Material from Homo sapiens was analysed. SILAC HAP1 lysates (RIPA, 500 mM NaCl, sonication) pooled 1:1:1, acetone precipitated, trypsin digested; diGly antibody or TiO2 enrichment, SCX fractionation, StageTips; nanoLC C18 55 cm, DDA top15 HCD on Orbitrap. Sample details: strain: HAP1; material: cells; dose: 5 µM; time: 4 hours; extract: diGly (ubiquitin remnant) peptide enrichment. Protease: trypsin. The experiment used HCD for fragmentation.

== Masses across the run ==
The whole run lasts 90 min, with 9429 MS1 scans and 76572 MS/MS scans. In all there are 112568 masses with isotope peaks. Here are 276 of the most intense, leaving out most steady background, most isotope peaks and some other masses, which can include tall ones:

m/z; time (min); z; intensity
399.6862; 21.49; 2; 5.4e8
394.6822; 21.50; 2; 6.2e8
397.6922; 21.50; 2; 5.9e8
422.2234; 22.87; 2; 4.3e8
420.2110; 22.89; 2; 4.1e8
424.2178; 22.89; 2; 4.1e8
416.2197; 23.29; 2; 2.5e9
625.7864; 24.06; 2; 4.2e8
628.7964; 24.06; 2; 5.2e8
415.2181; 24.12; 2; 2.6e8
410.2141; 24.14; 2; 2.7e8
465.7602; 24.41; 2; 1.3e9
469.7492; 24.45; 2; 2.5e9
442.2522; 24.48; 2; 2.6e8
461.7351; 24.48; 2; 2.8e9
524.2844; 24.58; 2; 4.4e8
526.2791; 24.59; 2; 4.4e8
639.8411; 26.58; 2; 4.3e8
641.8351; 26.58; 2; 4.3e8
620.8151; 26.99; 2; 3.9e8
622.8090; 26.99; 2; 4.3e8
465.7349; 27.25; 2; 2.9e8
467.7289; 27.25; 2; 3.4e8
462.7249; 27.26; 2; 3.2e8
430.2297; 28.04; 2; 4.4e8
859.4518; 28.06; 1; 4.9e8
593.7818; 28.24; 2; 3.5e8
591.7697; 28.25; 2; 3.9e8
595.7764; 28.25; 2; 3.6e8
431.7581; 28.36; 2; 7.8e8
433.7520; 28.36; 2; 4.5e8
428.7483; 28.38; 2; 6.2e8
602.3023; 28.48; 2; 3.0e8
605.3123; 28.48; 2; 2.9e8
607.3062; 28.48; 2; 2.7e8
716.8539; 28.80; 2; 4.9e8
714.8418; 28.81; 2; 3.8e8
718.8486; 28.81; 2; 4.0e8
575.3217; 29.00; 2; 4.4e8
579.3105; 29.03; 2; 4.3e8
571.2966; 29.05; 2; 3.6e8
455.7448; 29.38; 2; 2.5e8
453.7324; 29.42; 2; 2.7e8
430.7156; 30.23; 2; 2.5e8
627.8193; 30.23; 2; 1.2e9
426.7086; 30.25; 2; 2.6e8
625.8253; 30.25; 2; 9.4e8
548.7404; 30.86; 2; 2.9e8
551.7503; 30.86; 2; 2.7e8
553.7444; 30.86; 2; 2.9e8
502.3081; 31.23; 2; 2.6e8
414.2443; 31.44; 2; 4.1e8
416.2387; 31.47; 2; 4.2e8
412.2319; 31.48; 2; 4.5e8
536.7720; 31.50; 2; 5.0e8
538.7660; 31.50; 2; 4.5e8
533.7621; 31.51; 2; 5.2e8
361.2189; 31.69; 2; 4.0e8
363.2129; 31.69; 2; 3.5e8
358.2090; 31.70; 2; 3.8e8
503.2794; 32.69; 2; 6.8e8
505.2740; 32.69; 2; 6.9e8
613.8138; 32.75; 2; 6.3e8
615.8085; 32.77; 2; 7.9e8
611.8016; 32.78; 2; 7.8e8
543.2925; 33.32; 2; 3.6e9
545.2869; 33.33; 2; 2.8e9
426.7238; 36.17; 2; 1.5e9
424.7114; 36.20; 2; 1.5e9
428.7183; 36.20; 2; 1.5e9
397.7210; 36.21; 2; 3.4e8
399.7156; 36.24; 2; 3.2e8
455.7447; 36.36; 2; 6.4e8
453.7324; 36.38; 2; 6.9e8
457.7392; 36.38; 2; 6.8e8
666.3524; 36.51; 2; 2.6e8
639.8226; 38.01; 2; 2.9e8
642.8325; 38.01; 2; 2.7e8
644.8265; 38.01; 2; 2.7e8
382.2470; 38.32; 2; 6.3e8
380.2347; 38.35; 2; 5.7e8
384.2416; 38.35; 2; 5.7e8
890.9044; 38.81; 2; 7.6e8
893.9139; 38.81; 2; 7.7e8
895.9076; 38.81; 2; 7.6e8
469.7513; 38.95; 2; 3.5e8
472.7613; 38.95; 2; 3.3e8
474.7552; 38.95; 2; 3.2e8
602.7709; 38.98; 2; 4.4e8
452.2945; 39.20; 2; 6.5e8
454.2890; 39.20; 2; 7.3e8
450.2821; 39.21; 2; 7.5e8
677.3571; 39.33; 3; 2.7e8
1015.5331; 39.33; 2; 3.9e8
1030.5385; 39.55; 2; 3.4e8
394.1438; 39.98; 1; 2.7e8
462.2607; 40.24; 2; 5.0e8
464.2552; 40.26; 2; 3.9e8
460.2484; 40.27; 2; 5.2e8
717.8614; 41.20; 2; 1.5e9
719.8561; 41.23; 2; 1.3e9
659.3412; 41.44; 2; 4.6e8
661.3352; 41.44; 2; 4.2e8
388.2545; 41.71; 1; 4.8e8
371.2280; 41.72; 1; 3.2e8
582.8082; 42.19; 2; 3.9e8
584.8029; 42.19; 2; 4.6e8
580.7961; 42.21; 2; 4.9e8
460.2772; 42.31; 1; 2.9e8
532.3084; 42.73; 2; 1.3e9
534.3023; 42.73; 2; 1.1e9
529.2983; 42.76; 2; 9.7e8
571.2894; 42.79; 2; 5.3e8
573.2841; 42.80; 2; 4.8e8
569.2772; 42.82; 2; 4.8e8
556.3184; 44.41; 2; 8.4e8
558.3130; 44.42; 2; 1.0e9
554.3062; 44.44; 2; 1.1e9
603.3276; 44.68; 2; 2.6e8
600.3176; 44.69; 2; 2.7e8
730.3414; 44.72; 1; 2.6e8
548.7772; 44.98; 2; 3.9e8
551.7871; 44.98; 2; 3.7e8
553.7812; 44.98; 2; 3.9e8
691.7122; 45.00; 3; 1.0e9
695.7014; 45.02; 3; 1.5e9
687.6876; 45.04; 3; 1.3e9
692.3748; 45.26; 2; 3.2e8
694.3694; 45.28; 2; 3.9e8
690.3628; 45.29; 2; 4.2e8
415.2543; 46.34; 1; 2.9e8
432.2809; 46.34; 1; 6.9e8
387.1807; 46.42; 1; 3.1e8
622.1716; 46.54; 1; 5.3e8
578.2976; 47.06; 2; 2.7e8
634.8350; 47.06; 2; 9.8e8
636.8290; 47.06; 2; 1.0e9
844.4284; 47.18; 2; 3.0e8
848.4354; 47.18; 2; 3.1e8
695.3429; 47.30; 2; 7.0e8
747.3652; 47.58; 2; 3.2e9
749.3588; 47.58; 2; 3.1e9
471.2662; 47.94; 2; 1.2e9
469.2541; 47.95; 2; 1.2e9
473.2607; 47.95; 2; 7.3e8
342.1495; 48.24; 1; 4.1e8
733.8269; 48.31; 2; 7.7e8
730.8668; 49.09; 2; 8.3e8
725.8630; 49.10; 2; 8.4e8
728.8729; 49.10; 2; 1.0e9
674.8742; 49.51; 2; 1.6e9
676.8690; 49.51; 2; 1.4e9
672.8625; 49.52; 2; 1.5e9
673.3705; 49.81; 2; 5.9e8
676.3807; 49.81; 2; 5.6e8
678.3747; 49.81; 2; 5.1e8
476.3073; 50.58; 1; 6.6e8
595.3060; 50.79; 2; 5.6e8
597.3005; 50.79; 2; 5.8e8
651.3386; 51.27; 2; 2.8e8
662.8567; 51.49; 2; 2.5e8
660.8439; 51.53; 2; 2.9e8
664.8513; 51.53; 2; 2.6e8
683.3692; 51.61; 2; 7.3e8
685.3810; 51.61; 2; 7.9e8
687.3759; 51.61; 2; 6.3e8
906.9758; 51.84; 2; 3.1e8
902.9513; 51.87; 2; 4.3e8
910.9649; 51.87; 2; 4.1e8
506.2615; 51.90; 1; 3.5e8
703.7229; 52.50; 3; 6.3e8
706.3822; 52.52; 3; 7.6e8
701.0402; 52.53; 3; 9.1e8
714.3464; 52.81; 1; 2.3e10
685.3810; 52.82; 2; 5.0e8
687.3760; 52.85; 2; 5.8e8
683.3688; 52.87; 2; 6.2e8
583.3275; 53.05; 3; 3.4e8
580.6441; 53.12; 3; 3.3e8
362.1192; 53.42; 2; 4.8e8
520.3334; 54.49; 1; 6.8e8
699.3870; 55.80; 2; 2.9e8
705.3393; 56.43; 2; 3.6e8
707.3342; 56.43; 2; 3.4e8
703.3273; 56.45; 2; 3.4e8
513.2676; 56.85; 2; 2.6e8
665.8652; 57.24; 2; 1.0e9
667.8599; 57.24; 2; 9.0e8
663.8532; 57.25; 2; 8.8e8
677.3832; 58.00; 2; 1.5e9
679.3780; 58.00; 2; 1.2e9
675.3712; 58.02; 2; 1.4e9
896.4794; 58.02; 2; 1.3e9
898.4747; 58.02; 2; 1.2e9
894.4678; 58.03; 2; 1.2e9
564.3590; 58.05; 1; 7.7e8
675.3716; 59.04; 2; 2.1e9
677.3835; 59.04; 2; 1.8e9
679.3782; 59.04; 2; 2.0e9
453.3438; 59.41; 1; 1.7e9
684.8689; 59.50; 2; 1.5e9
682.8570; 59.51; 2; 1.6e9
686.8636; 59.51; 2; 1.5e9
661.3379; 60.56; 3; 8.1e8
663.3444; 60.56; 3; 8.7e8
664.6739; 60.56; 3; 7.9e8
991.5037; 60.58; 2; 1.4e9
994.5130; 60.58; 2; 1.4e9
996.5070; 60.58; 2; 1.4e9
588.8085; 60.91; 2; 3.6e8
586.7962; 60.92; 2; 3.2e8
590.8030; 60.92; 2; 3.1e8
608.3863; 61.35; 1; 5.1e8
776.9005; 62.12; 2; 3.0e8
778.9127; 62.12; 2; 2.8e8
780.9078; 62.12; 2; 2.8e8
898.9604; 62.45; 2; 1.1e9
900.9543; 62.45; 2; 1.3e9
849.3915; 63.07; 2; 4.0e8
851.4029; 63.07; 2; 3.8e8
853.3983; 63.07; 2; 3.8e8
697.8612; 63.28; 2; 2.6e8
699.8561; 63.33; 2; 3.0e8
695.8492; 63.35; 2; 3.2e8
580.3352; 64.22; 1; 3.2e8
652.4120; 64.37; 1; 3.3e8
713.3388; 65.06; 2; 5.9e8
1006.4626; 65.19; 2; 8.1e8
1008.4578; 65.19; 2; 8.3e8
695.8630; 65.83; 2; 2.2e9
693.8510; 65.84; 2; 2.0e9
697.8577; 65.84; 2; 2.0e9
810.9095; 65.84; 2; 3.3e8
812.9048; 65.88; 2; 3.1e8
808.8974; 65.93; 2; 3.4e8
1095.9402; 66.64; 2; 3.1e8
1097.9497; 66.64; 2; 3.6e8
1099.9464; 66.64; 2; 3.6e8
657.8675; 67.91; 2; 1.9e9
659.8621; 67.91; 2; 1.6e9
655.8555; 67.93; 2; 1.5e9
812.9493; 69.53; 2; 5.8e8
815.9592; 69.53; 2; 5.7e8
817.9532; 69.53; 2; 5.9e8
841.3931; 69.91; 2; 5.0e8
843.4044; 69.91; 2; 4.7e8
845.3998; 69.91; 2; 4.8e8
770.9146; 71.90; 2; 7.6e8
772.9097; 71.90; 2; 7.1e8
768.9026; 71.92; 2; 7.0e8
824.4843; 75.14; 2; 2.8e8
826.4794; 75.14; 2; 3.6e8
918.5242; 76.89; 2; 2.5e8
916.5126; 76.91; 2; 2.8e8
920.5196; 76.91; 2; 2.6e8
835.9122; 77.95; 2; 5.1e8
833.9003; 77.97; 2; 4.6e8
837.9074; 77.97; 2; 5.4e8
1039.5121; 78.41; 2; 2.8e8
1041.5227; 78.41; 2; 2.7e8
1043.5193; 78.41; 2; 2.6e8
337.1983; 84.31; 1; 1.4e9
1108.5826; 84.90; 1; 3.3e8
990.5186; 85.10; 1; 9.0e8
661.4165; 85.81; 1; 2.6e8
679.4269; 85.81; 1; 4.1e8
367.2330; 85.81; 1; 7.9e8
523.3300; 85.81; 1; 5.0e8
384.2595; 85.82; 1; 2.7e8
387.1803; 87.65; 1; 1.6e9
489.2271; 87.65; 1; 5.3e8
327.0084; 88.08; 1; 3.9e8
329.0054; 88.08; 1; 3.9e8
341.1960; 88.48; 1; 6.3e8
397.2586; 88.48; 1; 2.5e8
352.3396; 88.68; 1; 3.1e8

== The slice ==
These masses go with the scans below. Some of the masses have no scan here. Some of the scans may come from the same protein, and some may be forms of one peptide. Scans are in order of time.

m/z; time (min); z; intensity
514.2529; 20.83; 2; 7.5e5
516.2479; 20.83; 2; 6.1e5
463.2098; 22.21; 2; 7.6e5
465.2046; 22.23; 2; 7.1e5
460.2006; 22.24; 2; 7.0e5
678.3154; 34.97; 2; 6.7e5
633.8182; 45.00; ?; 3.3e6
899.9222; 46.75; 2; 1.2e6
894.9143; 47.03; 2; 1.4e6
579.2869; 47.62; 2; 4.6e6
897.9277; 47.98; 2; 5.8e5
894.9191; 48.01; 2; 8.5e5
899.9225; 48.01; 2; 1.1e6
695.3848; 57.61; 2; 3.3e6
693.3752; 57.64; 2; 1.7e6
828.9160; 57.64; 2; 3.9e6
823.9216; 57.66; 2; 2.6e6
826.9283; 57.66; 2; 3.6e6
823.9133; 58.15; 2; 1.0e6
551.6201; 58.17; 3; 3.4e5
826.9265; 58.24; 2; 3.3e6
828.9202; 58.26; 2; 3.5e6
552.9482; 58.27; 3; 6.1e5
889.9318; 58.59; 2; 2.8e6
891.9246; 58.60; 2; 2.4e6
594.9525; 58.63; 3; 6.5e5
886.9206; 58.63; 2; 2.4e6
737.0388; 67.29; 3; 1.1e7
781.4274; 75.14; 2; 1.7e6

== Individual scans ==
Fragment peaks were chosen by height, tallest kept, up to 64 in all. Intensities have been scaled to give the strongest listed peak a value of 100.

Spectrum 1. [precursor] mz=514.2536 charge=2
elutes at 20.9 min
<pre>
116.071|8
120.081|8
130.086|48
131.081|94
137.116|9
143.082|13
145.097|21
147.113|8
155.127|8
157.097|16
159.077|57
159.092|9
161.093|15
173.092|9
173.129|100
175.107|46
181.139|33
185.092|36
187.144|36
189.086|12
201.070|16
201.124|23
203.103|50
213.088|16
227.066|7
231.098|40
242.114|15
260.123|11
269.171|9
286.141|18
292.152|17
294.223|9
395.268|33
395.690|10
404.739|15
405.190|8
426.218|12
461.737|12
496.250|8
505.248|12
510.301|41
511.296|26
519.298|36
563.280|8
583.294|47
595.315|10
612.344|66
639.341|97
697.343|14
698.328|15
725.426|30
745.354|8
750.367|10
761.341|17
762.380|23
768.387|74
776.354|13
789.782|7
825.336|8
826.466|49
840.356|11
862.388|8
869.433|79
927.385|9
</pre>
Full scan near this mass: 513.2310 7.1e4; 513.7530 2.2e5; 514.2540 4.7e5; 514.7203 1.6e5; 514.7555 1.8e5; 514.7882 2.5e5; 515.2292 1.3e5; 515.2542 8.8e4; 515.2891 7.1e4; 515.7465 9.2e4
Assignments:
  181.139 y1+ +R(+6.02)
  294.223 y2+ +I
  395.268 y3+ +T
  510.301 y4+ +D
  639.341 y5+ +E
  768.387 y6+ +E
  869.433 y7+ +T
  159.077 b2+ +SA
  260.123 b3+ +T
  750.367 y6-H2O+
  426.218 y7-H2O++
  461.737 y8-H2O++
  242.114 b3-H2O+
  131.081 a2+
  505.248 precursor-H2O++
Proposed sequence: SATEEDTIR(+6.02) (prob. 99%)

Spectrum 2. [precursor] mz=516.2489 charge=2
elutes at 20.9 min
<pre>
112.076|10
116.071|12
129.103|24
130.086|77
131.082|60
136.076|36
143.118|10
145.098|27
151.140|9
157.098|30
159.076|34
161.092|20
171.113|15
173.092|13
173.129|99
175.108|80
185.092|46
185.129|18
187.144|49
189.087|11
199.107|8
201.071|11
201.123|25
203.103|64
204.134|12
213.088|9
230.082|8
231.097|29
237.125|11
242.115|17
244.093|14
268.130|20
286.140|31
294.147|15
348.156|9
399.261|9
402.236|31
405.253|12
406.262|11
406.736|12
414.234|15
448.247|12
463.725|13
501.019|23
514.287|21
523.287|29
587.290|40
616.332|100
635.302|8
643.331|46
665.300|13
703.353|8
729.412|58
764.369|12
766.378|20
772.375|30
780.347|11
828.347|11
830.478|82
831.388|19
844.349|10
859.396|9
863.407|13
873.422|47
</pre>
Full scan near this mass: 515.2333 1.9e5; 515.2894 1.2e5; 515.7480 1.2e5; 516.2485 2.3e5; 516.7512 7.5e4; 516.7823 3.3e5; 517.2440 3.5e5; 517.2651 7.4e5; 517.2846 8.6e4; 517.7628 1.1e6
Compared with scan 1, the neutral mass is about 3.99 Da heavier. Shared peaks include that scan's b2+. Moved by the same mass: that scan's y1+ to 185.129, y3+ to 399.261, y4+ to 514.287, y5+ to 643.331, y6+ to 772.375.
Assignments:
  185.129 y1+ +R(+10.01)
  399.261 y3+ +TI
  514.287 y4+ +D
  643.331 y5+ +E
  772.375 y6+ +E
  873.422 y7+ +T
  159.076 b2+ +SA
  463.725 y8-H2O++
  242.115 b3-H2O+
  131.082 a2+
Proposed sequence: SATEEDTIR(+10.01) (prob. 99%)

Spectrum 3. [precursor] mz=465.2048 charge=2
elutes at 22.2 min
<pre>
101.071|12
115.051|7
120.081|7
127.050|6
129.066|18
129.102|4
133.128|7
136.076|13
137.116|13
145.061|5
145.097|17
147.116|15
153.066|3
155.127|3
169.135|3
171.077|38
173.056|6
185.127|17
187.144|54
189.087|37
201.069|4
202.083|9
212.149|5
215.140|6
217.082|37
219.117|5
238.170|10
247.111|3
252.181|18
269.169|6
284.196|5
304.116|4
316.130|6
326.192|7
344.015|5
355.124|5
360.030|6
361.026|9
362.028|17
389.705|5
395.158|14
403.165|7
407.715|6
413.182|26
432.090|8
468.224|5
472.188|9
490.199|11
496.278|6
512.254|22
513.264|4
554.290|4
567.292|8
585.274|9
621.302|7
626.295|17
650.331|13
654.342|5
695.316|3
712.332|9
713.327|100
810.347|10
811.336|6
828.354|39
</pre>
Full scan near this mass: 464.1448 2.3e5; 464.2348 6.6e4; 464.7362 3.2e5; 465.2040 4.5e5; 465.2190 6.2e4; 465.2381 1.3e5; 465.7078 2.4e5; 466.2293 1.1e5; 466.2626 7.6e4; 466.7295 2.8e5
Assignments:
  185.127 y1+ +R[+10.0083]
  413.182 y2+ +C[+125.0477]
  512.254 y3+ +V
  626.295 y4+ +N
  713.327 y5+ +S
  828.354 y6+ +D
  217.082 b2+ +TD
  304.116 b3+ +S
  695.316 y5-H2O+
  810.347 y6-H2O+
  189.087 a2+
Proposed sequence: TDSNVC[+125.0477]R[+10.0083] (prob. 90%)

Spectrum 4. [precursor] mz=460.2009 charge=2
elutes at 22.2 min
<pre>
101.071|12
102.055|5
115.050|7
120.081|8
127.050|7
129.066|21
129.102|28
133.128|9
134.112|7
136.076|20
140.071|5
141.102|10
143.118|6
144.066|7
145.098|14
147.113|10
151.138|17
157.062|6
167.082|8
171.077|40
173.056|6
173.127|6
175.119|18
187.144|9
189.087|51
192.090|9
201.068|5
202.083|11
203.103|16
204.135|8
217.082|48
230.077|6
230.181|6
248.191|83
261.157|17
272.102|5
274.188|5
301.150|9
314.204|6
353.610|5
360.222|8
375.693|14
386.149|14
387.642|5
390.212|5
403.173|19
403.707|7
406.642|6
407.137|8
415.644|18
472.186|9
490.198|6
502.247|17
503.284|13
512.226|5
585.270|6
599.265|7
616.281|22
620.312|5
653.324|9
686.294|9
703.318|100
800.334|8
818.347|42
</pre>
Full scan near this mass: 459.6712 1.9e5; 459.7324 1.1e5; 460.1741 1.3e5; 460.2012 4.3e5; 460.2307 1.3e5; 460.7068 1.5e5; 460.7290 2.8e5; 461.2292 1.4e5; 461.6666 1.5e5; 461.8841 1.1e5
Relative to scan 3, the neutral mass is about 10.01 Da lighter. Recurring here: that scan's b2+. Shifted by that mass: scan 3's y1+ to 175.119, y2+ to 403.173, y3+ to 502.247, y4+ to 616.281, y5+ to 703.318.
Assignments:
  175.119 y1+ +R
  403.173 y2+ +C[+125.0477]
  502.247 y3+ +V
  616.281 y4+ +N
  703.318 y5+ +S
  818.347 y6+ +D
  217.082 b2+ +TD
  386.149 y2-NH3+
  599.265 y4-NH3+
  686.294 y5-NH3+
  800.334 y6-H2O+
  189.087 a2+
  301.150 internal SNV
Proposed sequence: TDSNVC[+125.0477]R (prob. 90%)

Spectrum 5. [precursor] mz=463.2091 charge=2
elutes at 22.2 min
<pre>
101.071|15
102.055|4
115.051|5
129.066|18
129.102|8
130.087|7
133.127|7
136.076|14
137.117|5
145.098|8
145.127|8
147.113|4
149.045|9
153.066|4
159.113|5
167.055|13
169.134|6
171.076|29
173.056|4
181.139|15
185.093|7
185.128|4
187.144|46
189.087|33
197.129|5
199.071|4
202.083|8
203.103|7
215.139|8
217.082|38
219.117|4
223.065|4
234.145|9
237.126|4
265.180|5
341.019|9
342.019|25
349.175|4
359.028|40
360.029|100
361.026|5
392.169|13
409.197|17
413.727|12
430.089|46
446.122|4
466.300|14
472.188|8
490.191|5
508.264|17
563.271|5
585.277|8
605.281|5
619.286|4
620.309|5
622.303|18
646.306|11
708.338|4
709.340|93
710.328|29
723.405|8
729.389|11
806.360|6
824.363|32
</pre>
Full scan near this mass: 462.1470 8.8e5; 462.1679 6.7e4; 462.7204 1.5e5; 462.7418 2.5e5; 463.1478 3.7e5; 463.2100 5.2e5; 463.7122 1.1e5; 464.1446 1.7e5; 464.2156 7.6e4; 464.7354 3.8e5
Relative to scan 4, this peptide measures about 6.02 Da heavier. The peaks in common include scan 4's b2+. Moved by the same mass: that scan's y1+ to 181.139, y2+ to 409.197, y3+ to 508.264, y4+ to 622.303, y5+ to 709.340.
Assignments:
  181.139 y1+ +R[+6.0201]
  409.197 y2+ +C[+125.0477]
  508.264 y3+ +V
  622.303 y4+ +N
  709.340 y5+ +S
  824.363 y6+ +D
  217.082 b2+ +TD
  392.169 y2-NH3+
  605.281 y4-NH3+
  806.360 y6-H2O+
  199.071 b2-H2O+
  189.087 a2+
Proposed sequence: TDSNVC[+125.0477]R[+6.0201] (prob. 90%)

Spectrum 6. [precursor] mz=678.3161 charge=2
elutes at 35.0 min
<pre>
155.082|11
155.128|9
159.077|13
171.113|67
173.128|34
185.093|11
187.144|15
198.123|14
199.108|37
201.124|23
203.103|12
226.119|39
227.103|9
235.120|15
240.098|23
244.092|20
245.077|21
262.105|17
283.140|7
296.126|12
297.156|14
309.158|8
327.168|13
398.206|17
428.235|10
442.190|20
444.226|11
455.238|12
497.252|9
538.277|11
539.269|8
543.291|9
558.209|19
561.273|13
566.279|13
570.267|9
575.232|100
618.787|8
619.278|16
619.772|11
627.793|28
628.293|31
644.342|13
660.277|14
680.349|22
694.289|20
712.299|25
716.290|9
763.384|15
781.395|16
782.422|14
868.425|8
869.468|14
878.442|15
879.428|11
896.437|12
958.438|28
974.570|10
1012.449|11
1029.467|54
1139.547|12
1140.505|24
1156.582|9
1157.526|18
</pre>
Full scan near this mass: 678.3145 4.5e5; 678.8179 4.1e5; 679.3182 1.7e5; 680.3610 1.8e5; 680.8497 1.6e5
Assignments:
  262.105 y2+ +QD
  575.232 y5+ +PSE
  712.299 y6+ +H
  958.438 y8+ +FV
  1029.467 y9+ +A
  1157.526 y10+ +Q
  627.793 y11++ +P
  199.108 b2+ +TP
  327.168 b3+ +Q
  398.206 b4+ +A
  644.342 b6+ +FV
  781.395 b7+ +H
  878.442 b8+ +P
  244.092 y2-H2O+
  245.077 y2-NH3+
  558.209 y5-NH3+
  694.289 y6-H2O+
  1012.449 y9-NH3+
  1140.505 y10-NH3+
  570.267 y10-H2O++
  618.787 y11-H2O++
  619.278 y11-NH3++
  309.158 b3-H2O+
  763.384 b7-H2O+
  171.113 a2+
  185.093 internal PS
  198.123 internal PQ-CO
  226.119 internal PQ
  235.120 internal HP
  297.156 internal PQA
  444.226 internal PQAF
  455.238 internal AFVH
  543.291 internal PQAFV
  680.349 internal PQAFVH
  628.293 y11++ isotope
Proposed sequence: TPQAFVHPSEQD (prob. 99%)

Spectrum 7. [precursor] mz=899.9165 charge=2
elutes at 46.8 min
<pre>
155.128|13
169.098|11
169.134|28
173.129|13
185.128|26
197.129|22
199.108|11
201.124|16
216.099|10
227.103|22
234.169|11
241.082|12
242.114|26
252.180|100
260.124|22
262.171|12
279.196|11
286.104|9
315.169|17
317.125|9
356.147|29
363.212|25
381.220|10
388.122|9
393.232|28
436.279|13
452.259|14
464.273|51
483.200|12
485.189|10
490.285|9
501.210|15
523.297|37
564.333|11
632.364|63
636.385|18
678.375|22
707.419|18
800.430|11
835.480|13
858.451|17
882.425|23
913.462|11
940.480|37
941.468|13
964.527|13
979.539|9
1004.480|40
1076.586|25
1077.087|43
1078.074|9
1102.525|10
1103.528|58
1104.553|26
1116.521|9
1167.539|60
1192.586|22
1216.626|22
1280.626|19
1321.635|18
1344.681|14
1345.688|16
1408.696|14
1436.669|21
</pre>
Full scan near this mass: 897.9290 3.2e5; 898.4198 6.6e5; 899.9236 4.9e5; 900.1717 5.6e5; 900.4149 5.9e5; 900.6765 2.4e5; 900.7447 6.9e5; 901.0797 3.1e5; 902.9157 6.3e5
Assignments:
  185.128 y1+ +R(+10.01)
  800.430 y7+
  1004.480 y9+ +GM(+15.99)
  1167.539 y10+ +Y
  1280.626 y11+ +I
  1408.696 y13+ +GA
  260.124 b3+ +TTG
  381.220 y3-H2O+
  940.480 y9-CH4SO+
  1216.626 y11-CH4SO+
  1344.681 y13-CH4SO+
  242.114 b3-H2O+
  501.210 b6-H2O+
  1345.688 y13-CH4SO+ isotope
Proposed sequence: TTGMGAIYGM(+15.99)AQTTVDR(+10.01) (prob. 85%); none of these (prob. 15%)

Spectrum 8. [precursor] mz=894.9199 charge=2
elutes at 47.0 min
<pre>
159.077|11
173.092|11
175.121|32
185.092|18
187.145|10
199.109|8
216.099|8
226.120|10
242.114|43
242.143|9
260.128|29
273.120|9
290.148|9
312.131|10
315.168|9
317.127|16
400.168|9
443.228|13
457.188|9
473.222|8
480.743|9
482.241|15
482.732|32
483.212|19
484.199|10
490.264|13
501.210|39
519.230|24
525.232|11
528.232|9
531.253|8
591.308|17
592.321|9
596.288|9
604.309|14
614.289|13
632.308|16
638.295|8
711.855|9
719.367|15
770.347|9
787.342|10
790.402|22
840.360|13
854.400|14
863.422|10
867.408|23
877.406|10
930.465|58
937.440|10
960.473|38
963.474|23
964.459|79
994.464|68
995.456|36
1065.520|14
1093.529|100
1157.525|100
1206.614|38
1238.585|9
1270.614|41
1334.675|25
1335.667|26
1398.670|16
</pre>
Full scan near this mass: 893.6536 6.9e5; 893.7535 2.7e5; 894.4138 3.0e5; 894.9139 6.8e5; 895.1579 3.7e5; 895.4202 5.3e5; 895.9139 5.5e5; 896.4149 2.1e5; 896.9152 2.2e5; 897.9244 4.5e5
Compared with scan 7, this peptide measures about 9.99 Da lighter. Shared peaks include scan 7's b3+. Shifted by that mass: that scan's y9+ to 994.464, y10+ to 1157.525, y11+ to 1270.614.
Assignments:
  175.121 y1+ +R
  290.148 y2+ +D
  490.264 y4+ +TV
  591.308 y5+ +T
  719.367 y6+ +Q
  790.402 y7+ +A
  937.440 y8+ +M(+15.99)
  994.464 y9+ +G
  1157.525 y10+ +Y
  1270.614 y11+ +I
  1398.670 y13+ +GA
  260.128 b3+ +TTG
  519.230 b6+ +MGA
  632.308 b7+ +I
  273.120 y2-NH3+
  930.465 y9-CH4SO+
  1093.529 y10-CH4SO+
  1206.614 y11-CH4SO+
  1334.675 y13-CH4SO+
  185.092 b2-H2O+
  242.114 b3-H2O+
  501.210 b6-H2O+
  614.289 b7-H2O+
  604.309 a7+
  317.127 internal GMGA
  1335.667 y13-CH4SO+ isotope
Proposed sequence: TTGMGAIYGM(+15.99)AQTTVDR (prob. 99%)

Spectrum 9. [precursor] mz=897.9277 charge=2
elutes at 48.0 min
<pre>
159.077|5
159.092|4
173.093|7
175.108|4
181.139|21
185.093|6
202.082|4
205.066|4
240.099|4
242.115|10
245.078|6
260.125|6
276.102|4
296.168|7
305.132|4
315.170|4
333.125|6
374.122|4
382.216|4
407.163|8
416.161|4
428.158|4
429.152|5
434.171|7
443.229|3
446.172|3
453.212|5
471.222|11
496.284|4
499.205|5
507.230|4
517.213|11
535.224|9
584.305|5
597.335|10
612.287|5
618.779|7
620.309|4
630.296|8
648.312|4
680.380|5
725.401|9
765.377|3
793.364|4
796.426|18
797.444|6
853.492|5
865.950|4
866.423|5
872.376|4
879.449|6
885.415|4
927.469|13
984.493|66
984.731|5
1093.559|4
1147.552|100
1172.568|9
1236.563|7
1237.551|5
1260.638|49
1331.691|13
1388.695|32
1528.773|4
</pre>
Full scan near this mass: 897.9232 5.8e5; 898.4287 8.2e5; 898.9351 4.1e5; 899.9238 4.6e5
Relative to scan 8, this peptide measures about 6.02 Da heavier. Shared peaks include that scan's b3+. Moved by the same mass: scan 8's y1+ to 181.139, y2+ to 296.168, y4+ to 496.284, y5+ to 597.335, y7+ to 796.426.
Assignments:
  181.139 y1+ +R(+6.02)
  296.168 y2+ +D
  496.284 y4+ +TV
  597.335 y5+ +T
  725.401 y6+ +Q
  796.426 y7+ +A
  927.469 y8+ +M
  984.493 y9+ +G
  1147.552 y10+ +Y
  1260.638 y11+ +I
  1331.691 y12+ +A
  1388.695 y13+ +G
  260.125 b3+ +TTG
  407.163 b4+ +M(+15.99)
  535.224 b6+ +GA
  648.312 b7+ +I
  185.093 b2-H2O+
  242.115 b3-H2O+
  446.172 b5-H2O+
  471.222 b6-CH4SO+
  517.213 b6-H2O+
  584.305 b7-CH4SO+
  630.296 b7-H2O+
  793.364 b8-H2O+
  175.108 a2+
  507.230 a6+
  620.309 a7+
  159.077 internal TG
  205.066 internal GM(+15.99)
  276.102 internal M(+15.99)GA
  333.125 internal GM(+15.99)GA
Proposed sequence: TTGM(+15.99)GAIYGMAQTTVDR(+6.02) (prob. 99%)

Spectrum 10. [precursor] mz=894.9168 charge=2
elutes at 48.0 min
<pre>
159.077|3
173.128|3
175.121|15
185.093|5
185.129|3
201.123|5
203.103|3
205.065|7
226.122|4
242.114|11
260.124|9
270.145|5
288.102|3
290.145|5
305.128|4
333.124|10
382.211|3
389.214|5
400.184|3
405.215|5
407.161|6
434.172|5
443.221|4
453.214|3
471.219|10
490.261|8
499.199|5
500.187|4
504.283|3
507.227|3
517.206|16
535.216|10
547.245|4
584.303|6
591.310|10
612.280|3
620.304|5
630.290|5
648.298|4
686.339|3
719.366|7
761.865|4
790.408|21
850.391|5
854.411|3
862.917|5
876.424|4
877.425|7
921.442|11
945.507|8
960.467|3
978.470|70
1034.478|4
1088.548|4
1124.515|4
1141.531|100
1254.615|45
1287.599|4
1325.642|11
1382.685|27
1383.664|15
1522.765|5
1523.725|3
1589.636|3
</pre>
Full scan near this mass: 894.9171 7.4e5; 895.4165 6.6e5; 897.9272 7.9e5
The same precursor as scan 8. A modification may sit on another residue here, which would move the fragments between the two sites. Recurring here: that scan's b3+, y1+, y2+, y4+, y5+, y6+ and y7+.
Assignments:
  175.121 y1+ +R
  290.145 y2+ +D
  389.214 y3+ +V
  490.261 y4+ +T
  591.310 y5+ +T
  719.366 y6+ +Q
  790.408 y7+ +A
  921.442 y8+ +M
  978.470 y9+ +G
  1141.531 y10+ +Y
  1254.615 y11+ +I
  1325.642 y12+ +A
  1382.685 y13+ +G
  203.103 b2+ +TT
  260.124 b3+ +G
  407.161 b4+ +M(+15.99)
  535.216 b6+ +GA
  648.298 b7+ +I
  960.467 y9-H2O+
  1124.515 y10-NH3+
  185.093 b2-H2O+
  242.114 b3-H2O+
  400.184 b5-CH4SO+
  471.219 b6-CH4SO+
  517.206 b6-H2O+
  584.303 b7-CH4SO+
  630.290 b7-H2O+
  850.391 b9-H2O+
  507.227 a6+
  620.304 a7+
  862.917 precursor-CH4SO++
  159.077 internal TG
  173.128 internal TV-CO
  185.129 internal AI
  201.123 internal TV
  205.065 internal GM(+15.99)
  333.124 internal GM(+15.99)GA
  405.215 internal GAIY
Proposed sequence: TTGM(+15.99)GAIYGMAQTTVDR (prob. 99%)

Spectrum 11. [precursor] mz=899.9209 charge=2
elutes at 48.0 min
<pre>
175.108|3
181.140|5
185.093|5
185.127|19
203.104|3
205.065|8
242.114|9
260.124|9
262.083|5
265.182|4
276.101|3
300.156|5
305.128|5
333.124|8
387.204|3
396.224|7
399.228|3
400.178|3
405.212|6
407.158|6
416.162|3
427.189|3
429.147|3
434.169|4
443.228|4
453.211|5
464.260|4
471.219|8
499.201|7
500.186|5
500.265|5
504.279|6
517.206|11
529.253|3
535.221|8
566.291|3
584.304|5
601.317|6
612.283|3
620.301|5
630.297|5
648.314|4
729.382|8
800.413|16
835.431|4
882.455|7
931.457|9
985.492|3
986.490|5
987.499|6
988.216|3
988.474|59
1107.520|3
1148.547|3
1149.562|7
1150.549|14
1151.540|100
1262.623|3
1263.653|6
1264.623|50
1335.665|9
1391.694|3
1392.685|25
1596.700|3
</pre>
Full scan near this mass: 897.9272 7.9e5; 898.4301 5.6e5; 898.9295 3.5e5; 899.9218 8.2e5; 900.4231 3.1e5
Same precursor as scan 7. A modification may sit on another residue here, which would move the fragments between the two sites. Recurring here: that scan's b3+, y1+ and y7+.
Assignments:
  185.127 y1+ +R(+10.01)
  300.156 y2+ +D
  399.228 y3+ +V
  500.265 y4+ +T
  601.317 y5+ +T
  729.382 y6+ +Q
  800.413 y7+ +A
  931.457 y8+ +M
  988.474 y9+ +G
  1151.540 y10+ +Y
  1264.623 y11+ +I
  1335.665 y12+ +A
  1392.685 y13+ +G
  203.104 b2+ +TT
  260.124 b3+ +G
  407.158 b4+ +M(+15.99)
  535.221 b6+ +GA
  648.314 b7+ +I
  185.093 b2-H2O+
  242.114 b3-H2O+
  471.219 b6-CH4SO+
  517.206 b6-H2O+
  584.304 b7-CH4SO+
  630.297 b7-H2O+
  1596.700 b16-H2O+
  175.108 a2+
  205.065 internal GM(+15.99)
  276.101 internal M(+15.99)GA
  333.124 internal GM(+15.99)GA
  405.212 internal GAIY
Proposed sequence: TTGM(+15.99)GAIYGMAQTTVDR(+10.01) (prob. 99%)

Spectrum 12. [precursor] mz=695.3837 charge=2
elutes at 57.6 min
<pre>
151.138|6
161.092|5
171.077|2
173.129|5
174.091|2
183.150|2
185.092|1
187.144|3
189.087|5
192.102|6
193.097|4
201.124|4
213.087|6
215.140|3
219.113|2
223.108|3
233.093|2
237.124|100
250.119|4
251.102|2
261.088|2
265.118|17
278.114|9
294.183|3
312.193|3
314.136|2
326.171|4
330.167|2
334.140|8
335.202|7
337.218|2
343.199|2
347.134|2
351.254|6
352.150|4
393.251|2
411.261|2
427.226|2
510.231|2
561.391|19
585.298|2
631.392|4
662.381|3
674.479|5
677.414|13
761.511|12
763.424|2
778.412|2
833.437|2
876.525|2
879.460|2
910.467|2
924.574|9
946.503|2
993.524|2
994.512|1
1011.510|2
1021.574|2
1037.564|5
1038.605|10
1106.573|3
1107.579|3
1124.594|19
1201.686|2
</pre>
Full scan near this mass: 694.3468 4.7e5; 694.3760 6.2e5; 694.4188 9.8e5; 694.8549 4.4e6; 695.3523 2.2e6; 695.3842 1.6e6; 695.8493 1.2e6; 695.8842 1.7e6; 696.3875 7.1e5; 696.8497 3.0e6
Assignments:
  151.138 y1+ +K(+4.03)
  351.254 y3+ +TV
  561.391 y5+ +PI
  674.479 y6+ +L
  761.511 y7+ +S
  924.574 y8+ +Y
  1038.605 y9+ +N
  1201.686 y10+ +Y
  189.087 b2+ +ST
  352.150 b3+ +Y
  1021.574 y9-NH3+
  171.077 b2-H2O+
  334.140 b3-H2O+
  161.092 a2+
  294.183 internal PIT-H2O
  312.193 internal PIT
  411.261 internal SLPI
Proposed sequence: STYNYSLPITVK(+4.03) (prob. 99%)

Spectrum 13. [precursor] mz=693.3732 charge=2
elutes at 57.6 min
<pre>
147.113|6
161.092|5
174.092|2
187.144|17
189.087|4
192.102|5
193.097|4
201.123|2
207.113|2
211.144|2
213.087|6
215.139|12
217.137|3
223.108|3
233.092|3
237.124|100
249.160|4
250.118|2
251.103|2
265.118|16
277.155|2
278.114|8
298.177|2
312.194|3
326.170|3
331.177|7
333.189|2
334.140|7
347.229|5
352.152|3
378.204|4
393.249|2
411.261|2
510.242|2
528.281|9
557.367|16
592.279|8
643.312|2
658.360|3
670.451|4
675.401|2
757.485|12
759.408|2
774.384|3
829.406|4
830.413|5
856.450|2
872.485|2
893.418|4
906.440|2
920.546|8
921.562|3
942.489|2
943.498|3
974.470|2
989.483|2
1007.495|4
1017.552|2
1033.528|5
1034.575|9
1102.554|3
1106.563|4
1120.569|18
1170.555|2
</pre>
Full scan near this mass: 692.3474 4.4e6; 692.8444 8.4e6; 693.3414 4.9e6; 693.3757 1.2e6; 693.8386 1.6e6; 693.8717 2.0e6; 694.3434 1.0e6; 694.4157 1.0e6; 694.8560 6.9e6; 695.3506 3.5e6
Compared with scan 12, the neutral mass is about 4.02 Da lighter. Shared peaks include scan 12's b2+ and b3+. Moved by the same mass: scan 12's y1+ to 147.113, y3+ to 347.229, y5+ to 557.367, y6+ to 670.451, y7+ to 757.485.
Assignments:
  147.113 y1+ +K
  347.229 y3+ +TV
  557.367 y5+ +PI
  670.451 y6+ +L
  757.485 y7+ +S
  920.546 y8+ +Y
  189.087 b2+ +ST
  352.152 b3+ +Y
  334.140 b3-H2O+
  161.092 a2+
Proposed sequence: STYNYSLPITVK (prob. 99%)

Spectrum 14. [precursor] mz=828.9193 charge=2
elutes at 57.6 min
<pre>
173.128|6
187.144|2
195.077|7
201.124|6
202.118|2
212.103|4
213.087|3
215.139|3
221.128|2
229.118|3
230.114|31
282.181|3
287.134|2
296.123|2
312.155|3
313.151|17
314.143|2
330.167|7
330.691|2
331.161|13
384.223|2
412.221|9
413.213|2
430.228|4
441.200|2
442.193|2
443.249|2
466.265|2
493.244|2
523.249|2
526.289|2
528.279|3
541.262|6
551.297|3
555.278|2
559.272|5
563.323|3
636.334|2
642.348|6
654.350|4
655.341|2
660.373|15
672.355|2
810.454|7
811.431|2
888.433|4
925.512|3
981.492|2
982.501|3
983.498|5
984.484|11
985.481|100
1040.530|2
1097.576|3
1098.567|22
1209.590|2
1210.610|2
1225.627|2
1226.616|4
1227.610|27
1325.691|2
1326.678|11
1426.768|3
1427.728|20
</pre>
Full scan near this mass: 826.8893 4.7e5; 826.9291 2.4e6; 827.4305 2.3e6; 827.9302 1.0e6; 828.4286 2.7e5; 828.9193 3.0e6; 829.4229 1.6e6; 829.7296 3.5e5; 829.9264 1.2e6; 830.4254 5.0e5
Assignments:
  282.181 y2+ +PR[+10.0083]
  466.265 y4+ +PS
  563.323 y5+ +P
  660.373 y6+ +P
  888.433 y7+ +C[+125.0477]
  985.481 y8+ +P
  493.244 y8++
  1098.567 y9+ +L
  1227.610 y10+ +E
  1326.678 y11+ +V
  1427.728 y12+ +T
  230.114 b2+ +TQ
  331.161 b3+ +T
  430.228 b4+ +V
  559.272 b5+ +E
  672.355 b6+ +L
  1209.590 y10-H2O+
  212.103 b2-H2O+
  213.087 b2-NH3+
  313.151 b3-H2O+
  412.221 b4-H2O+
  541.262 b5-H2O+
  654.350 b6-H2O+
  202.118 a2+
  173.128 internal TV-CO
  201.124 internal TV
  229.118 internal VE
  312.155 internal TVE-H2O
  330.167 internal TVE
  443.249 internal TVEL
Proposed sequence: TQTVELPC[+125.0477]PPPSPR[+10.0083] (prob. 90%)

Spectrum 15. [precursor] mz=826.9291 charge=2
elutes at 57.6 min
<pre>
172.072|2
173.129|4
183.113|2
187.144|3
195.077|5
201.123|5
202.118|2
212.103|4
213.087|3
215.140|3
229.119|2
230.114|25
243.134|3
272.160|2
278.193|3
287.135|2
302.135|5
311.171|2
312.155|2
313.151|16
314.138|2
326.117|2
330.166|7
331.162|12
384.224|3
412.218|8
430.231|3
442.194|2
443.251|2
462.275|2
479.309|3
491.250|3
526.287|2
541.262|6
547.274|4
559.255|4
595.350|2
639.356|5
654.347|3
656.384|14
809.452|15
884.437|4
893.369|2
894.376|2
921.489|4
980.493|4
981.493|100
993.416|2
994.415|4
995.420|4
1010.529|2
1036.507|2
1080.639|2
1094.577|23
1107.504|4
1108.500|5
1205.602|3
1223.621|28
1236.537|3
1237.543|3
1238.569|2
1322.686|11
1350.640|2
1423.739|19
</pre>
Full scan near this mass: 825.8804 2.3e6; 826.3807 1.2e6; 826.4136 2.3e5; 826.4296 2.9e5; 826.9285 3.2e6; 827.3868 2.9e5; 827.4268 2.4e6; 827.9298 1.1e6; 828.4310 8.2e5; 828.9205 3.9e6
Relative to scan 14, this peptide measures about 3.98 Da lighter. The peaks in common include that scan's b2+, b3+ and b4+. Shifted by that mass: scan 14's y2+ to 278.193, y4+ to 462.275, y6+ to 656.384, y7+ to 884.437, y8+ to 981.493.
Assignments:
  278.193 y2+ +PR[+6.0201]
  462.275 y4+ +PS
  656.384 y6+ +PP
  884.437 y7+ +C[+125.0477]
  981.493 y8+ +P
  491.250 y8++
  1094.577 y9+ +L
  1223.621 y10+ +E
  1322.686 y11+ +V
  1423.739 y12+ +T
  230.114 b2+ +TQ
  331.162 b3+ +T
  430.231 b4+ +V
  639.356 y6-NH3+
  1205.602 y10-H2O+
  212.103 b2-H2O+
  213.087 b2-NH3+
  313.151 b3-H2O+
  314.138 b3-NH3+
  412.218 b4-H2O+
  541.262 b5-H2O+
  654.347 b6-H2O+
  202.118 a2+
  173.129 internal TV-CO
  183.113 internal TV-H2O
  201.123 internal TV
  215.140 internal EL-CO
  229.119 internal VE
  243.134 internal EL
  312.155 internal TVE-H2O
  326.117 internal PC[+125.0477]
  330.166 internal TVE
  443.251 internal TVEL
Proposed sequence: TQTVELPC[+125.0477]PPPSPR[+6.0201] (prob. 90%)

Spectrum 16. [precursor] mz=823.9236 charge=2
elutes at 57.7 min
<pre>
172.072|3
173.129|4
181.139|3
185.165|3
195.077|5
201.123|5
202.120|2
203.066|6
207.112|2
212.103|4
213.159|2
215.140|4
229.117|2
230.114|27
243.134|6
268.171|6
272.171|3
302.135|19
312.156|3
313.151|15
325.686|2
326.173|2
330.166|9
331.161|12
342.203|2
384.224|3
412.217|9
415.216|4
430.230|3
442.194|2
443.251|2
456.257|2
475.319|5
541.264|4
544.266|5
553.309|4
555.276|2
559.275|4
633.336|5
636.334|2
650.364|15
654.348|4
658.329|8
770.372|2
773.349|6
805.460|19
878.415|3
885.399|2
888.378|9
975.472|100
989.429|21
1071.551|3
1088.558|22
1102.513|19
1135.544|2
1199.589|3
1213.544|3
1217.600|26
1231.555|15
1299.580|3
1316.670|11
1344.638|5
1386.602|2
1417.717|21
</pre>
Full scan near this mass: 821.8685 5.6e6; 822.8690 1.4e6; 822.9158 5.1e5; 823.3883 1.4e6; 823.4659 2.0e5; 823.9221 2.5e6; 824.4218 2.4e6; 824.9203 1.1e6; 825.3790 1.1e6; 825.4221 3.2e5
Compared with scan 15, the neutral mass is about 6.01 Da lighter. The peaks in common include scan 15's b2+, b3+ and b4+. Moved by the same mass: that scan's y4+ to 456.257, y6+ to 650.364, y7+ to 878.415, y8+ to 975.472, y9+ to 1088.558.
Assignments:
  272.171 y2+ +PR
  456.257 y4+ +PS
  553.309 y5+ +P
  650.364 y6+ +P
  878.415 y7+ +C[+125.0477]
  975.472 y8+ +P
  1088.558 y9+ +L
  1217.600 y10+ +E
  1316.670 y11+ +V
  1417.717 y12+ +T
  230.114 b2+ +TQ
  331.161 b3+ +T
  430.230 b4+ +V
  559.275 b5+ +E
  633.336 y6-NH3+
  1199.589 y10-H2O+
  212.103 b2-H2O+
  313.151 b3-H2O+
  412.217 b4-H2O+
  541.264 b5-H2O+
  654.348 b6-H2O+
  202.120 a2+
  173.129 internal TV-CO
  201.123 internal TV
  215.140 internal EL-CO
  229.117 internal VE
  243.134 internal EL
  312.156 internal TVE-H2O
  330.166 internal TVE
  342.203 internal VEL
  443.251 internal TVEL
Proposed sequence: TQTVELPC[+125.0477]PPPSPR (prob. 90%)

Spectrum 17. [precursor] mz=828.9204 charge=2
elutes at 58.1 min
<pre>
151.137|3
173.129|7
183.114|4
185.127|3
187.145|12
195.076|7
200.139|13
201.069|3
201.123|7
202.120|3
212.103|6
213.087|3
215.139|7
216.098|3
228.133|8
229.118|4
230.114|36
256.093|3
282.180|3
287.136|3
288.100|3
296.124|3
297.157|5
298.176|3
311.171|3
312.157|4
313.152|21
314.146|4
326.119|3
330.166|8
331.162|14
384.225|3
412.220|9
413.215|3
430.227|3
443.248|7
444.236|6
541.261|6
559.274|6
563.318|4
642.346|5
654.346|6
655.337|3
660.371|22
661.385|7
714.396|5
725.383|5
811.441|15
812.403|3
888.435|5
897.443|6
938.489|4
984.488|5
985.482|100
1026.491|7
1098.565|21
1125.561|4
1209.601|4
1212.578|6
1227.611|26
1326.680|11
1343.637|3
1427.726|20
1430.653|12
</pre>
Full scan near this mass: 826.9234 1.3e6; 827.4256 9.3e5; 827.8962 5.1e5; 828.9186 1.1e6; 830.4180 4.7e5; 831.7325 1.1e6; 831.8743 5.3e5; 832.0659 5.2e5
The same precursor as scan 14. The peaks in common include that scan's y5+, y6+, y7+, y8+, y9+, y10+, y11+ and y12+.
Assignments:
  185.127 y1+ +R[+10.0083]
  282.180 y2+ +P
  563.318 y5+ +PPS
  660.371 y6+ +P
  888.435 y7+ +C[+125.0477]
  985.482 y8+ +P
  1098.565 y9+ +L
  1227.611 y10+ +E
  1326.680 y11+ +V
  1427.726 y12+ +T
  230.114 b2+ +TQ
  331.162 b3+ +T
  430.227 b4+ +V
  559.274 b5+ +E
  1209.601 y10-H2O+
  212.103 b2-H2O+
  213.087 b2-NH3+
  313.152 b3-H2O+
  412.220 b4-H2O+
  541.261 b5-H2O+
  654.346 b6-H2O+
  655.337 b6-NH3+
  202.120 a2+
  173.129 internal TV-CO
  183.114 internal TV-H2O
  201.123 internal TV
  229.118 internal VE
  312.157 internal TVE-H2O
  326.119 internal PC[+125.0477]
  330.166 internal TVE
  443.248 internal TVEL
Proposed sequence: TQTVELPC[+125.0477]PPPSPR[+10.0083] (prob. 90%)

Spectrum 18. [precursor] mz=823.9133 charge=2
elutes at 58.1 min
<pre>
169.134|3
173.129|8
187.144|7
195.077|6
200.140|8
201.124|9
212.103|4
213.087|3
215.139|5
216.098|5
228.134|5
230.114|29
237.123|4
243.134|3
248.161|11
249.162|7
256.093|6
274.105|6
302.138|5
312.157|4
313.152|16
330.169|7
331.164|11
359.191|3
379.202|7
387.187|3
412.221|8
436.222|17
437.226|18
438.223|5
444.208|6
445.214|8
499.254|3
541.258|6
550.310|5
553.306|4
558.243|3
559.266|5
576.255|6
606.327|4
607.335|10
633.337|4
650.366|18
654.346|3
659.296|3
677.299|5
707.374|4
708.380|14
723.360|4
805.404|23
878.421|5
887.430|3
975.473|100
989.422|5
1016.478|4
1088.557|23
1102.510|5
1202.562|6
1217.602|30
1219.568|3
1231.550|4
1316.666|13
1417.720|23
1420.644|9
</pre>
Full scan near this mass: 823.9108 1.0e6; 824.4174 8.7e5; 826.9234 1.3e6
The same precursor as scan 16 and at about the same time. The peaks in common include scan 16's y5+, y6+, y7+, y8+, y9+, y10+, y11+ and y12+.
Assignments:
  553.306 y5+
  650.366 y6+ +P
  878.421 y7+ +C[+125.0477]
  975.473 y8+ +P
  1088.557 y9+ +L
  1217.602 y10+ +E
  1316.666 y11+ +V
  1417.720 y12+ +T
  230.114 b2+ +TQ
  331.164 b3+ +T
  633.337 y6-NH3+
  212.103 b2-H2O+
  213.087 b2-NH3+
  313.152 b3-H2O+
  412.221 b4-H2O+
  541.258 b5-H2O+
  654.346 b6-H2O+
  173.129 internal TV-CO
  201.124 internal TV
  215.139 internal EL-CO
  243.134 internal EL
  312.157 internal TVE-H2O
  330.169 internal TVE
  379.202 internal PPPS
Proposed sequence: TQTVELPC[+125.0477]PPPSPR (prob. 90%)

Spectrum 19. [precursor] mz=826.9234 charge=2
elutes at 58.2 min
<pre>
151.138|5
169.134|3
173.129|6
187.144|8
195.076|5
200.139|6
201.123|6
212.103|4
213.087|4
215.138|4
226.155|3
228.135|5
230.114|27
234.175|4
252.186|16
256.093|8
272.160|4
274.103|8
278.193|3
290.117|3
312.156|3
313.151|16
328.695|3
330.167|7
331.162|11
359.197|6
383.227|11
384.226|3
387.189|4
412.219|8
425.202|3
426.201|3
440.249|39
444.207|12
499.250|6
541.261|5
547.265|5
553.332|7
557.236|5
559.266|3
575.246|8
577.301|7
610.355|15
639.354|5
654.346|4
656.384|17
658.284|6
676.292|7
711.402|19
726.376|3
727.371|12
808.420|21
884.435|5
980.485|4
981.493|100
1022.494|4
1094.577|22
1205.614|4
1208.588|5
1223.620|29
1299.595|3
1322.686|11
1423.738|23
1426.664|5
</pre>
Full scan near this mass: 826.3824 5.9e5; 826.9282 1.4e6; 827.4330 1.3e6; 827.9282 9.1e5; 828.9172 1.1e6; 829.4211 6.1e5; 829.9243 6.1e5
The same precursor as scan 15. The peaks in common include scan 15's y2+, y6+, y7+, y8+, y9+, y10+, y11+ and y12+.
Assignments:
  278.193 y2+ +PR[+6.0201]
  656.384 y6+
  884.435 y7+ +C[+125.0477]
  981.493 y8+ +P
  1094.577 y9+ +L
  1223.620 y10+ +E
  1322.686 y11+ +V
  1423.738 y12+ +T
  230.114 b2+ +TQ
  331.162 b3+ +T
  559.266 b5+ +VE
  639.354 y6-NH3+
  1205.614 y10-H2O+
  212.103 b2-H2O+
  213.087 b2-NH3+
  313.151 b3-H2O+
  412.219 b4-H2O+
  541.261 b5-H2O+
  654.346 b6-H2O+
  173.129 internal TV-CO
  201.123 internal TV
  312.156 internal TVE-H2O
  330.167 internal TVE
Proposed sequence: TQTVELPC[+125.0477]PPPSPR[+6.0201] (prob. 90%)

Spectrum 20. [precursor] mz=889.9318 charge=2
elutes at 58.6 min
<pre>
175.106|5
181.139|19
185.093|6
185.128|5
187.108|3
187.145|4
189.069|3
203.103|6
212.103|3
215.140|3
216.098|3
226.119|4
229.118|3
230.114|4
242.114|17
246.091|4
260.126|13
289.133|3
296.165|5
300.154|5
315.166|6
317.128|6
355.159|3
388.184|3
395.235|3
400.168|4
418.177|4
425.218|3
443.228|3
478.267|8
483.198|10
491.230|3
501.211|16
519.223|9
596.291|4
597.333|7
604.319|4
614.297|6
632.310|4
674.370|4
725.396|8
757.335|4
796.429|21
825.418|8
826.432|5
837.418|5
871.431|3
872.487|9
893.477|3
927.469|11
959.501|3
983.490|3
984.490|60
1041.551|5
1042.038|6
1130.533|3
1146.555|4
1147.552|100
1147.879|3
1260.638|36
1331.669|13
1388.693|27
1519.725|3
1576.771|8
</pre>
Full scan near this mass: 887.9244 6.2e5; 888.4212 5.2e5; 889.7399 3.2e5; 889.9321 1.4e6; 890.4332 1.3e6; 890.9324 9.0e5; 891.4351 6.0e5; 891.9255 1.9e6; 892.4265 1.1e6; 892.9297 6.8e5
Against scan 9, this peptide measures about 15.99 Da lighter. The peaks in common include scan 9's y6+, y7+, y8+, y9+, y10+, y11+, y12+ and y13+. Shifted by that mass: scan 9's b6+ to 519.223, b7+ to 632.310.
Assignments:
  181.139 y1+ +R(+6.02)
  296.165 y2+ +D
  395.235 y3+ +V
  597.333 y5+ +TT
  725.396 y6+ +Q
  796.429 y7+ +A
  927.469 y8+ +M
  984.490 y9+ +G
  1147.552 y10+ +Y
  1260.638 y11+ +I
  1331.669 y12+ +A
  1388.693 y13+ +G
  1519.725 y14+ +M
  1576.771 y15+ +G
  203.103 b2+ +TT
  260.126 b3+ +G
  519.223 b6+ +MGA
  632.310 b7+ +I
  478.267 y4-H2O+
  1130.533 y10-NH3+
  185.093 b2-H2O+
  242.114 b3-H2O+
  501.211 b6-H2O+
  614.297 b7-H2O+
  175.106 a2+
  491.230 a6+
  185.128 internal AI
  189.069 internal GM
  212.103 internal QT-H2O
  230.114 internal QT
  246.091 internal GMG
  317.128 internal GMGA
Proposed sequence: TTGMGAIYGMAQTTVDR(+6.02) (prob. 99%)

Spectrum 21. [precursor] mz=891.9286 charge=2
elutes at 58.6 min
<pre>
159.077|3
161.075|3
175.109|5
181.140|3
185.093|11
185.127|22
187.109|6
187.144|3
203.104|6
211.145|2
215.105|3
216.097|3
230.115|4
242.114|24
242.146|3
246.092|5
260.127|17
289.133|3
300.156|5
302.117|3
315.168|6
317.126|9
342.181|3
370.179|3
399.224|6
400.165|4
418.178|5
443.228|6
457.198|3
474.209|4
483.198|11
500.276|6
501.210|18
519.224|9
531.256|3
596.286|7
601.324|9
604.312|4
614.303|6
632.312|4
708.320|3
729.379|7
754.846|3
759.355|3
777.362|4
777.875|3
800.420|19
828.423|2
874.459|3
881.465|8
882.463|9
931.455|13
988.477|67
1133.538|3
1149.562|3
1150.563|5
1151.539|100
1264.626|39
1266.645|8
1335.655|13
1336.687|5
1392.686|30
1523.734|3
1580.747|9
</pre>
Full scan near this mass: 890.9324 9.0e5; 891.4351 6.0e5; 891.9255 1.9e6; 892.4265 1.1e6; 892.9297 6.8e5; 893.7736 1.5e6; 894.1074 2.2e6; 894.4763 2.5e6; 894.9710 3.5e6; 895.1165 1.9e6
Relative to scan 7, this peptide measures about 15.98 Da lighter. Recurring here: that scan's b3+, y1+ and y7+. Shifted by that mass: scan 7's y10+ to 1151.539, y11+ to 1264.626.
Assignments:
  185.127 y1+ +R(+10.01)
  300.156 y2+ +D
  399.224 y3+ +V
  500.276 y4+ +T
  601.324 y5+ +T
  729.379 y6+ +Q
  800.420 y7+ +A
  931.455 y8+ +M
  988.477 y9+ +G
  1151.539 y10+ +Y
  1264.626 y11+ +I
  1335.655 y12+ +A
  1392.686 y13+ +G
  1523.734 y14+ +M
  1580.747 y15+ +G
  203.104 b2+ +TT
  260.127 b3+ +G
  519.224 b6+ +MGA
  632.312 b7+ +I
  1133.538 y10-H2O+
  185.093 b2-H2O+
  242.114 b3-H2O+
  501.210 b6-H2O+
  614.303 b7-H2O+
  777.362 b8-H2O+
  175.109 a2+
  604.312 a7+
  159.077 internal TG
  187.109 internal VD-CO
  215.105 internal VD
  230.115 internal QT
  246.092 internal GMG
Proposed sequence: TTGMGAIYGMAQTTVDR(+10.01) (prob. 99%)

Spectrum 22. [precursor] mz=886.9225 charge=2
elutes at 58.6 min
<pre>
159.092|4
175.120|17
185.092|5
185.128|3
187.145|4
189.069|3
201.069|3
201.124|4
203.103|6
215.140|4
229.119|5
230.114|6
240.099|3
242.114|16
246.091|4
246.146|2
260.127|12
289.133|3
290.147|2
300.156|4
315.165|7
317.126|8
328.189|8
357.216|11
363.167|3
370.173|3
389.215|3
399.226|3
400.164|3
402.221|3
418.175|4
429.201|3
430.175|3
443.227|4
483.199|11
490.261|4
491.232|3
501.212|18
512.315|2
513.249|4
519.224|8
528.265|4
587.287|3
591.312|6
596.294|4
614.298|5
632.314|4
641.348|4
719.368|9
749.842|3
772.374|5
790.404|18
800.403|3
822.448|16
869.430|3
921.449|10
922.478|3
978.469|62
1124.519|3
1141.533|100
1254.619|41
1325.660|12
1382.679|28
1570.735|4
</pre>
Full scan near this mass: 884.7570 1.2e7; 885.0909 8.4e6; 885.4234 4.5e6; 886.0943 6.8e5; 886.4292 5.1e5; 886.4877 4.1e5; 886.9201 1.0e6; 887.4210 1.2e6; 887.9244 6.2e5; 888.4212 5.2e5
Against scan 20, the neutral mass is about 6.02 Da lighter. The peaks in common include scan 20's b2+, b3+, b6+ and b7+. Shifted by that mass: that scan's y1+ to 175.120, y2+ to 290.147, y3+ to 389.215, y5+ to 591.312, y6+ to 719.368.
Assignments:
  175.120 y1+ +R
  290.147 y2+ +D
  389.215 y3+ +V
  490.261 y4+ +T
  591.312 y5+ +T
  719.368 y6+ +Q
  790.404 y7+ +A
  921.449 y8+ +M
  978.469 y9+ +G
  1141.533 y10+ +Y
  1254.619 y11+ +I
  1325.660 y12+ +A
  1382.679 y13+ +G
  1570.735 y15+ +GM
  203.103 b2+ +TT
  260.127 b3+ +G
  519.224 b6+ +MGA
  632.314 b7+ +I
  1124.519 y10-NH3+
  185.092 b2-H2O+
  242.114 b3-H2O+
  430.175 b5-H2O+
  501.212 b6-H2O+
  614.298 b7-H2O+
  491.232 a6+
  185.128 internal AI
  189.069 internal GM
  201.124 internal TV
  230.114 internal QT
  246.091 internal GMG
  317.126 internal GMGA
Proposed sequence: TTGMGAIYGMAQTTVDR (prob. 99%)

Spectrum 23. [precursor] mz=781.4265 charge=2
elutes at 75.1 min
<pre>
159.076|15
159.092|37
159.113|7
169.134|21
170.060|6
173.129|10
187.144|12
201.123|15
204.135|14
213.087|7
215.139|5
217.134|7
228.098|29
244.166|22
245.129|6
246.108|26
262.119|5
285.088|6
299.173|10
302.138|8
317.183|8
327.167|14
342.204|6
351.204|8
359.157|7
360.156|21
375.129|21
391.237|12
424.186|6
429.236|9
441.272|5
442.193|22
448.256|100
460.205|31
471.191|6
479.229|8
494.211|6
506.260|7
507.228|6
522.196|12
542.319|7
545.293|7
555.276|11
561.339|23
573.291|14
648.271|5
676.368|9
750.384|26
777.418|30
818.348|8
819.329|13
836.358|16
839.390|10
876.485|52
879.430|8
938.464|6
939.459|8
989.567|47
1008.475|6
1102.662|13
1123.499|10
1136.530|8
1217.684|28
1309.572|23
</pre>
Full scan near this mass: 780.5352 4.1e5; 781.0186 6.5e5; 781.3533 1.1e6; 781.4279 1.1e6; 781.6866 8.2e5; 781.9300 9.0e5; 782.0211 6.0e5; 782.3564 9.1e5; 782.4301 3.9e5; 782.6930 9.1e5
Assignments:
  204.135 y2+ +GK
  351.204 y3+ +F
  448.256 y4+ +P
  561.339 y5+ +L
  676.368 y6+ +D
  777.418 y7+ +T
  876.485 y8+ +V
  989.567 y9+ +I
  1102.662 y10+ +I
  1217.684 y11+ +D
  159.076 b2+ +TG
  246.108 b3+ +S
  460.205 b5+ +VD
  573.291 b6+ +I
  228.098 b3-H2O+
  327.167 b4-H2O+
  442.193 b5-H2O+
  555.276 b6-H2O+
  545.293 a6+
  173.129 internal VT-CO
  201.123 internal VT
  217.134 internal PF-CO
  245.129 internal PF
  342.204 internal DII
  359.157 internal GSVD
  429.236 internal IVTD
  441.272 internal VDII
Proposed sequence: TGSVDIIVTDLPFGK (prob. 99%)
Likely interfering peptide: TSQGNSFNPVWDEEPFDFPK/3 at m/z 781.02, with y2+ 244.166, y3+ 391.237, y4+ 506.260, y6+ 750.384, b8+ 836.358, y7+ 879.430, y8+ 1008.475, y9+ 1123.499, y10+ 1309.572

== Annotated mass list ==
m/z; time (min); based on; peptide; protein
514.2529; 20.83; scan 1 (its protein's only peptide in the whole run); SATEEDTIR(+6.02); LYRM2 (rests on one peptide)
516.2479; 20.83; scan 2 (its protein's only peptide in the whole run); SATEEDTIR(+10.01); LYRM2 (rests on one peptide)
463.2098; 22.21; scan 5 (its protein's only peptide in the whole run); TDSNVC[+125.0477]R[+6.0201]; ZNF639 (rests on one peptide)
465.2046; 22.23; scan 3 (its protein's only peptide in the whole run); TDSNVC[+125.0477]R[+10.0083]; ZNF639 (rests on one peptide)
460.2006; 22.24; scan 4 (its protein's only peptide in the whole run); TDSNVC[+125.0477]R; ZNF639 (rests on one peptide)
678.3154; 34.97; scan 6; TPQAFVHPSEQD; THUMPD3
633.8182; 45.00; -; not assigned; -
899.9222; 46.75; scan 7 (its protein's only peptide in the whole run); TTGMGAIYGM(+15.99)AQTTVDR(+10.01); SGPL1 (rests on one peptide)
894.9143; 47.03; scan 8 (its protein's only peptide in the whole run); TTGMGAIYGM(+15.99)AQTTVDR; SGPL1 (rests on one peptide)
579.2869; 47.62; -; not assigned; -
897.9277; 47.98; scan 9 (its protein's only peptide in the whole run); TTGM(+15.99)GAIYGMAQTTVDR(+6.02); SGPL1 (rests on one peptide)
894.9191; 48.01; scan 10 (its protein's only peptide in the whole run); TTGM(+15.99)GAIYGMAQTTVDR; SGPL1 (rests on one peptide)
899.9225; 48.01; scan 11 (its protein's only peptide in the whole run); TTGM(+15.99)GAIYGMAQTTVDR(+10.01); SGPL1 (rests on one peptide)
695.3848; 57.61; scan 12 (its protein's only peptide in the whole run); STYNYSLPITVK(+4.03); GTF3C5 (rests on one peptide)
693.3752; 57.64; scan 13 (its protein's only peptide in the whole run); STYNYSLPITVK; GTF3C5 (rests on one peptide)
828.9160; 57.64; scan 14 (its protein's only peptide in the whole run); TQTVELPC[+125.0477]PPPSPR[+10.0083]; KLHDC4 (rests on one peptide)
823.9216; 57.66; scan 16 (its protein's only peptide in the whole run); TQTVELPC[+125.0477]PPPSPR; KLHDC4 (rests on one peptide)
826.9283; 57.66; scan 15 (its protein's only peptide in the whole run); TQTVELPC[+125.0477]PPPSPR[+6.0201]; KLHDC4 (rests on one peptide)
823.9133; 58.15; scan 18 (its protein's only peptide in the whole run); TQTVELPC[+125.0477]PPPSPR; KLHDC4 (rests on one peptide)
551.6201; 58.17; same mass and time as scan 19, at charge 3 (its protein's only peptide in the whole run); TQTVELPC[+125.0477]PPPSPR[+6.0201]; KLHDC4 (rests on one peptide)
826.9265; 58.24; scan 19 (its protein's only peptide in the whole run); TQTVELPC[+125.0477]PPPSPR[+6.0201]; KLHDC4 (rests on one peptide)
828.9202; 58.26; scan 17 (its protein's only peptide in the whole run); TQTVELPC[+125.0477]PPPSPR[+10.0083]; KLHDC4 (rests on one peptide)
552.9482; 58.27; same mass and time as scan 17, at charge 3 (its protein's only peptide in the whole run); TQTVELPC[+125.0477]PPPSPR[+10.0083]; KLHDC4 (rests on one peptide)
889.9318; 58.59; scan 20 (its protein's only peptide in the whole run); TTGMGAIYGMAQTTVDR(+6.02); SGPL1 (rests on one peptide)
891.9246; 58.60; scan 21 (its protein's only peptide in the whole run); TTGMGAIYGMAQTTVDR(+10.01); SGPL1 (rests on one peptide)
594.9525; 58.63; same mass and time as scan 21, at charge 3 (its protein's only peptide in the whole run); TTGMGAIYGMAQTTVDR(+10.01); SGPL1 (rests on one peptide)
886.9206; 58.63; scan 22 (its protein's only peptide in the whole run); TTGMGAIYGMAQTTVDR; SGPL1 (rests on one peptide)
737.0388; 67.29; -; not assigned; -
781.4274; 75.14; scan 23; TGSVDIIVTDLPFGK; THUMPD3

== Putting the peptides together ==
- Scans 6 and 23: 2 peptides of tRNA (guanine(6)-N(2))-methyltransferase THUMP3 (THUMPD3, Q9BV44). These scans cover residues 397-411 and 485-496 of its 507 residues.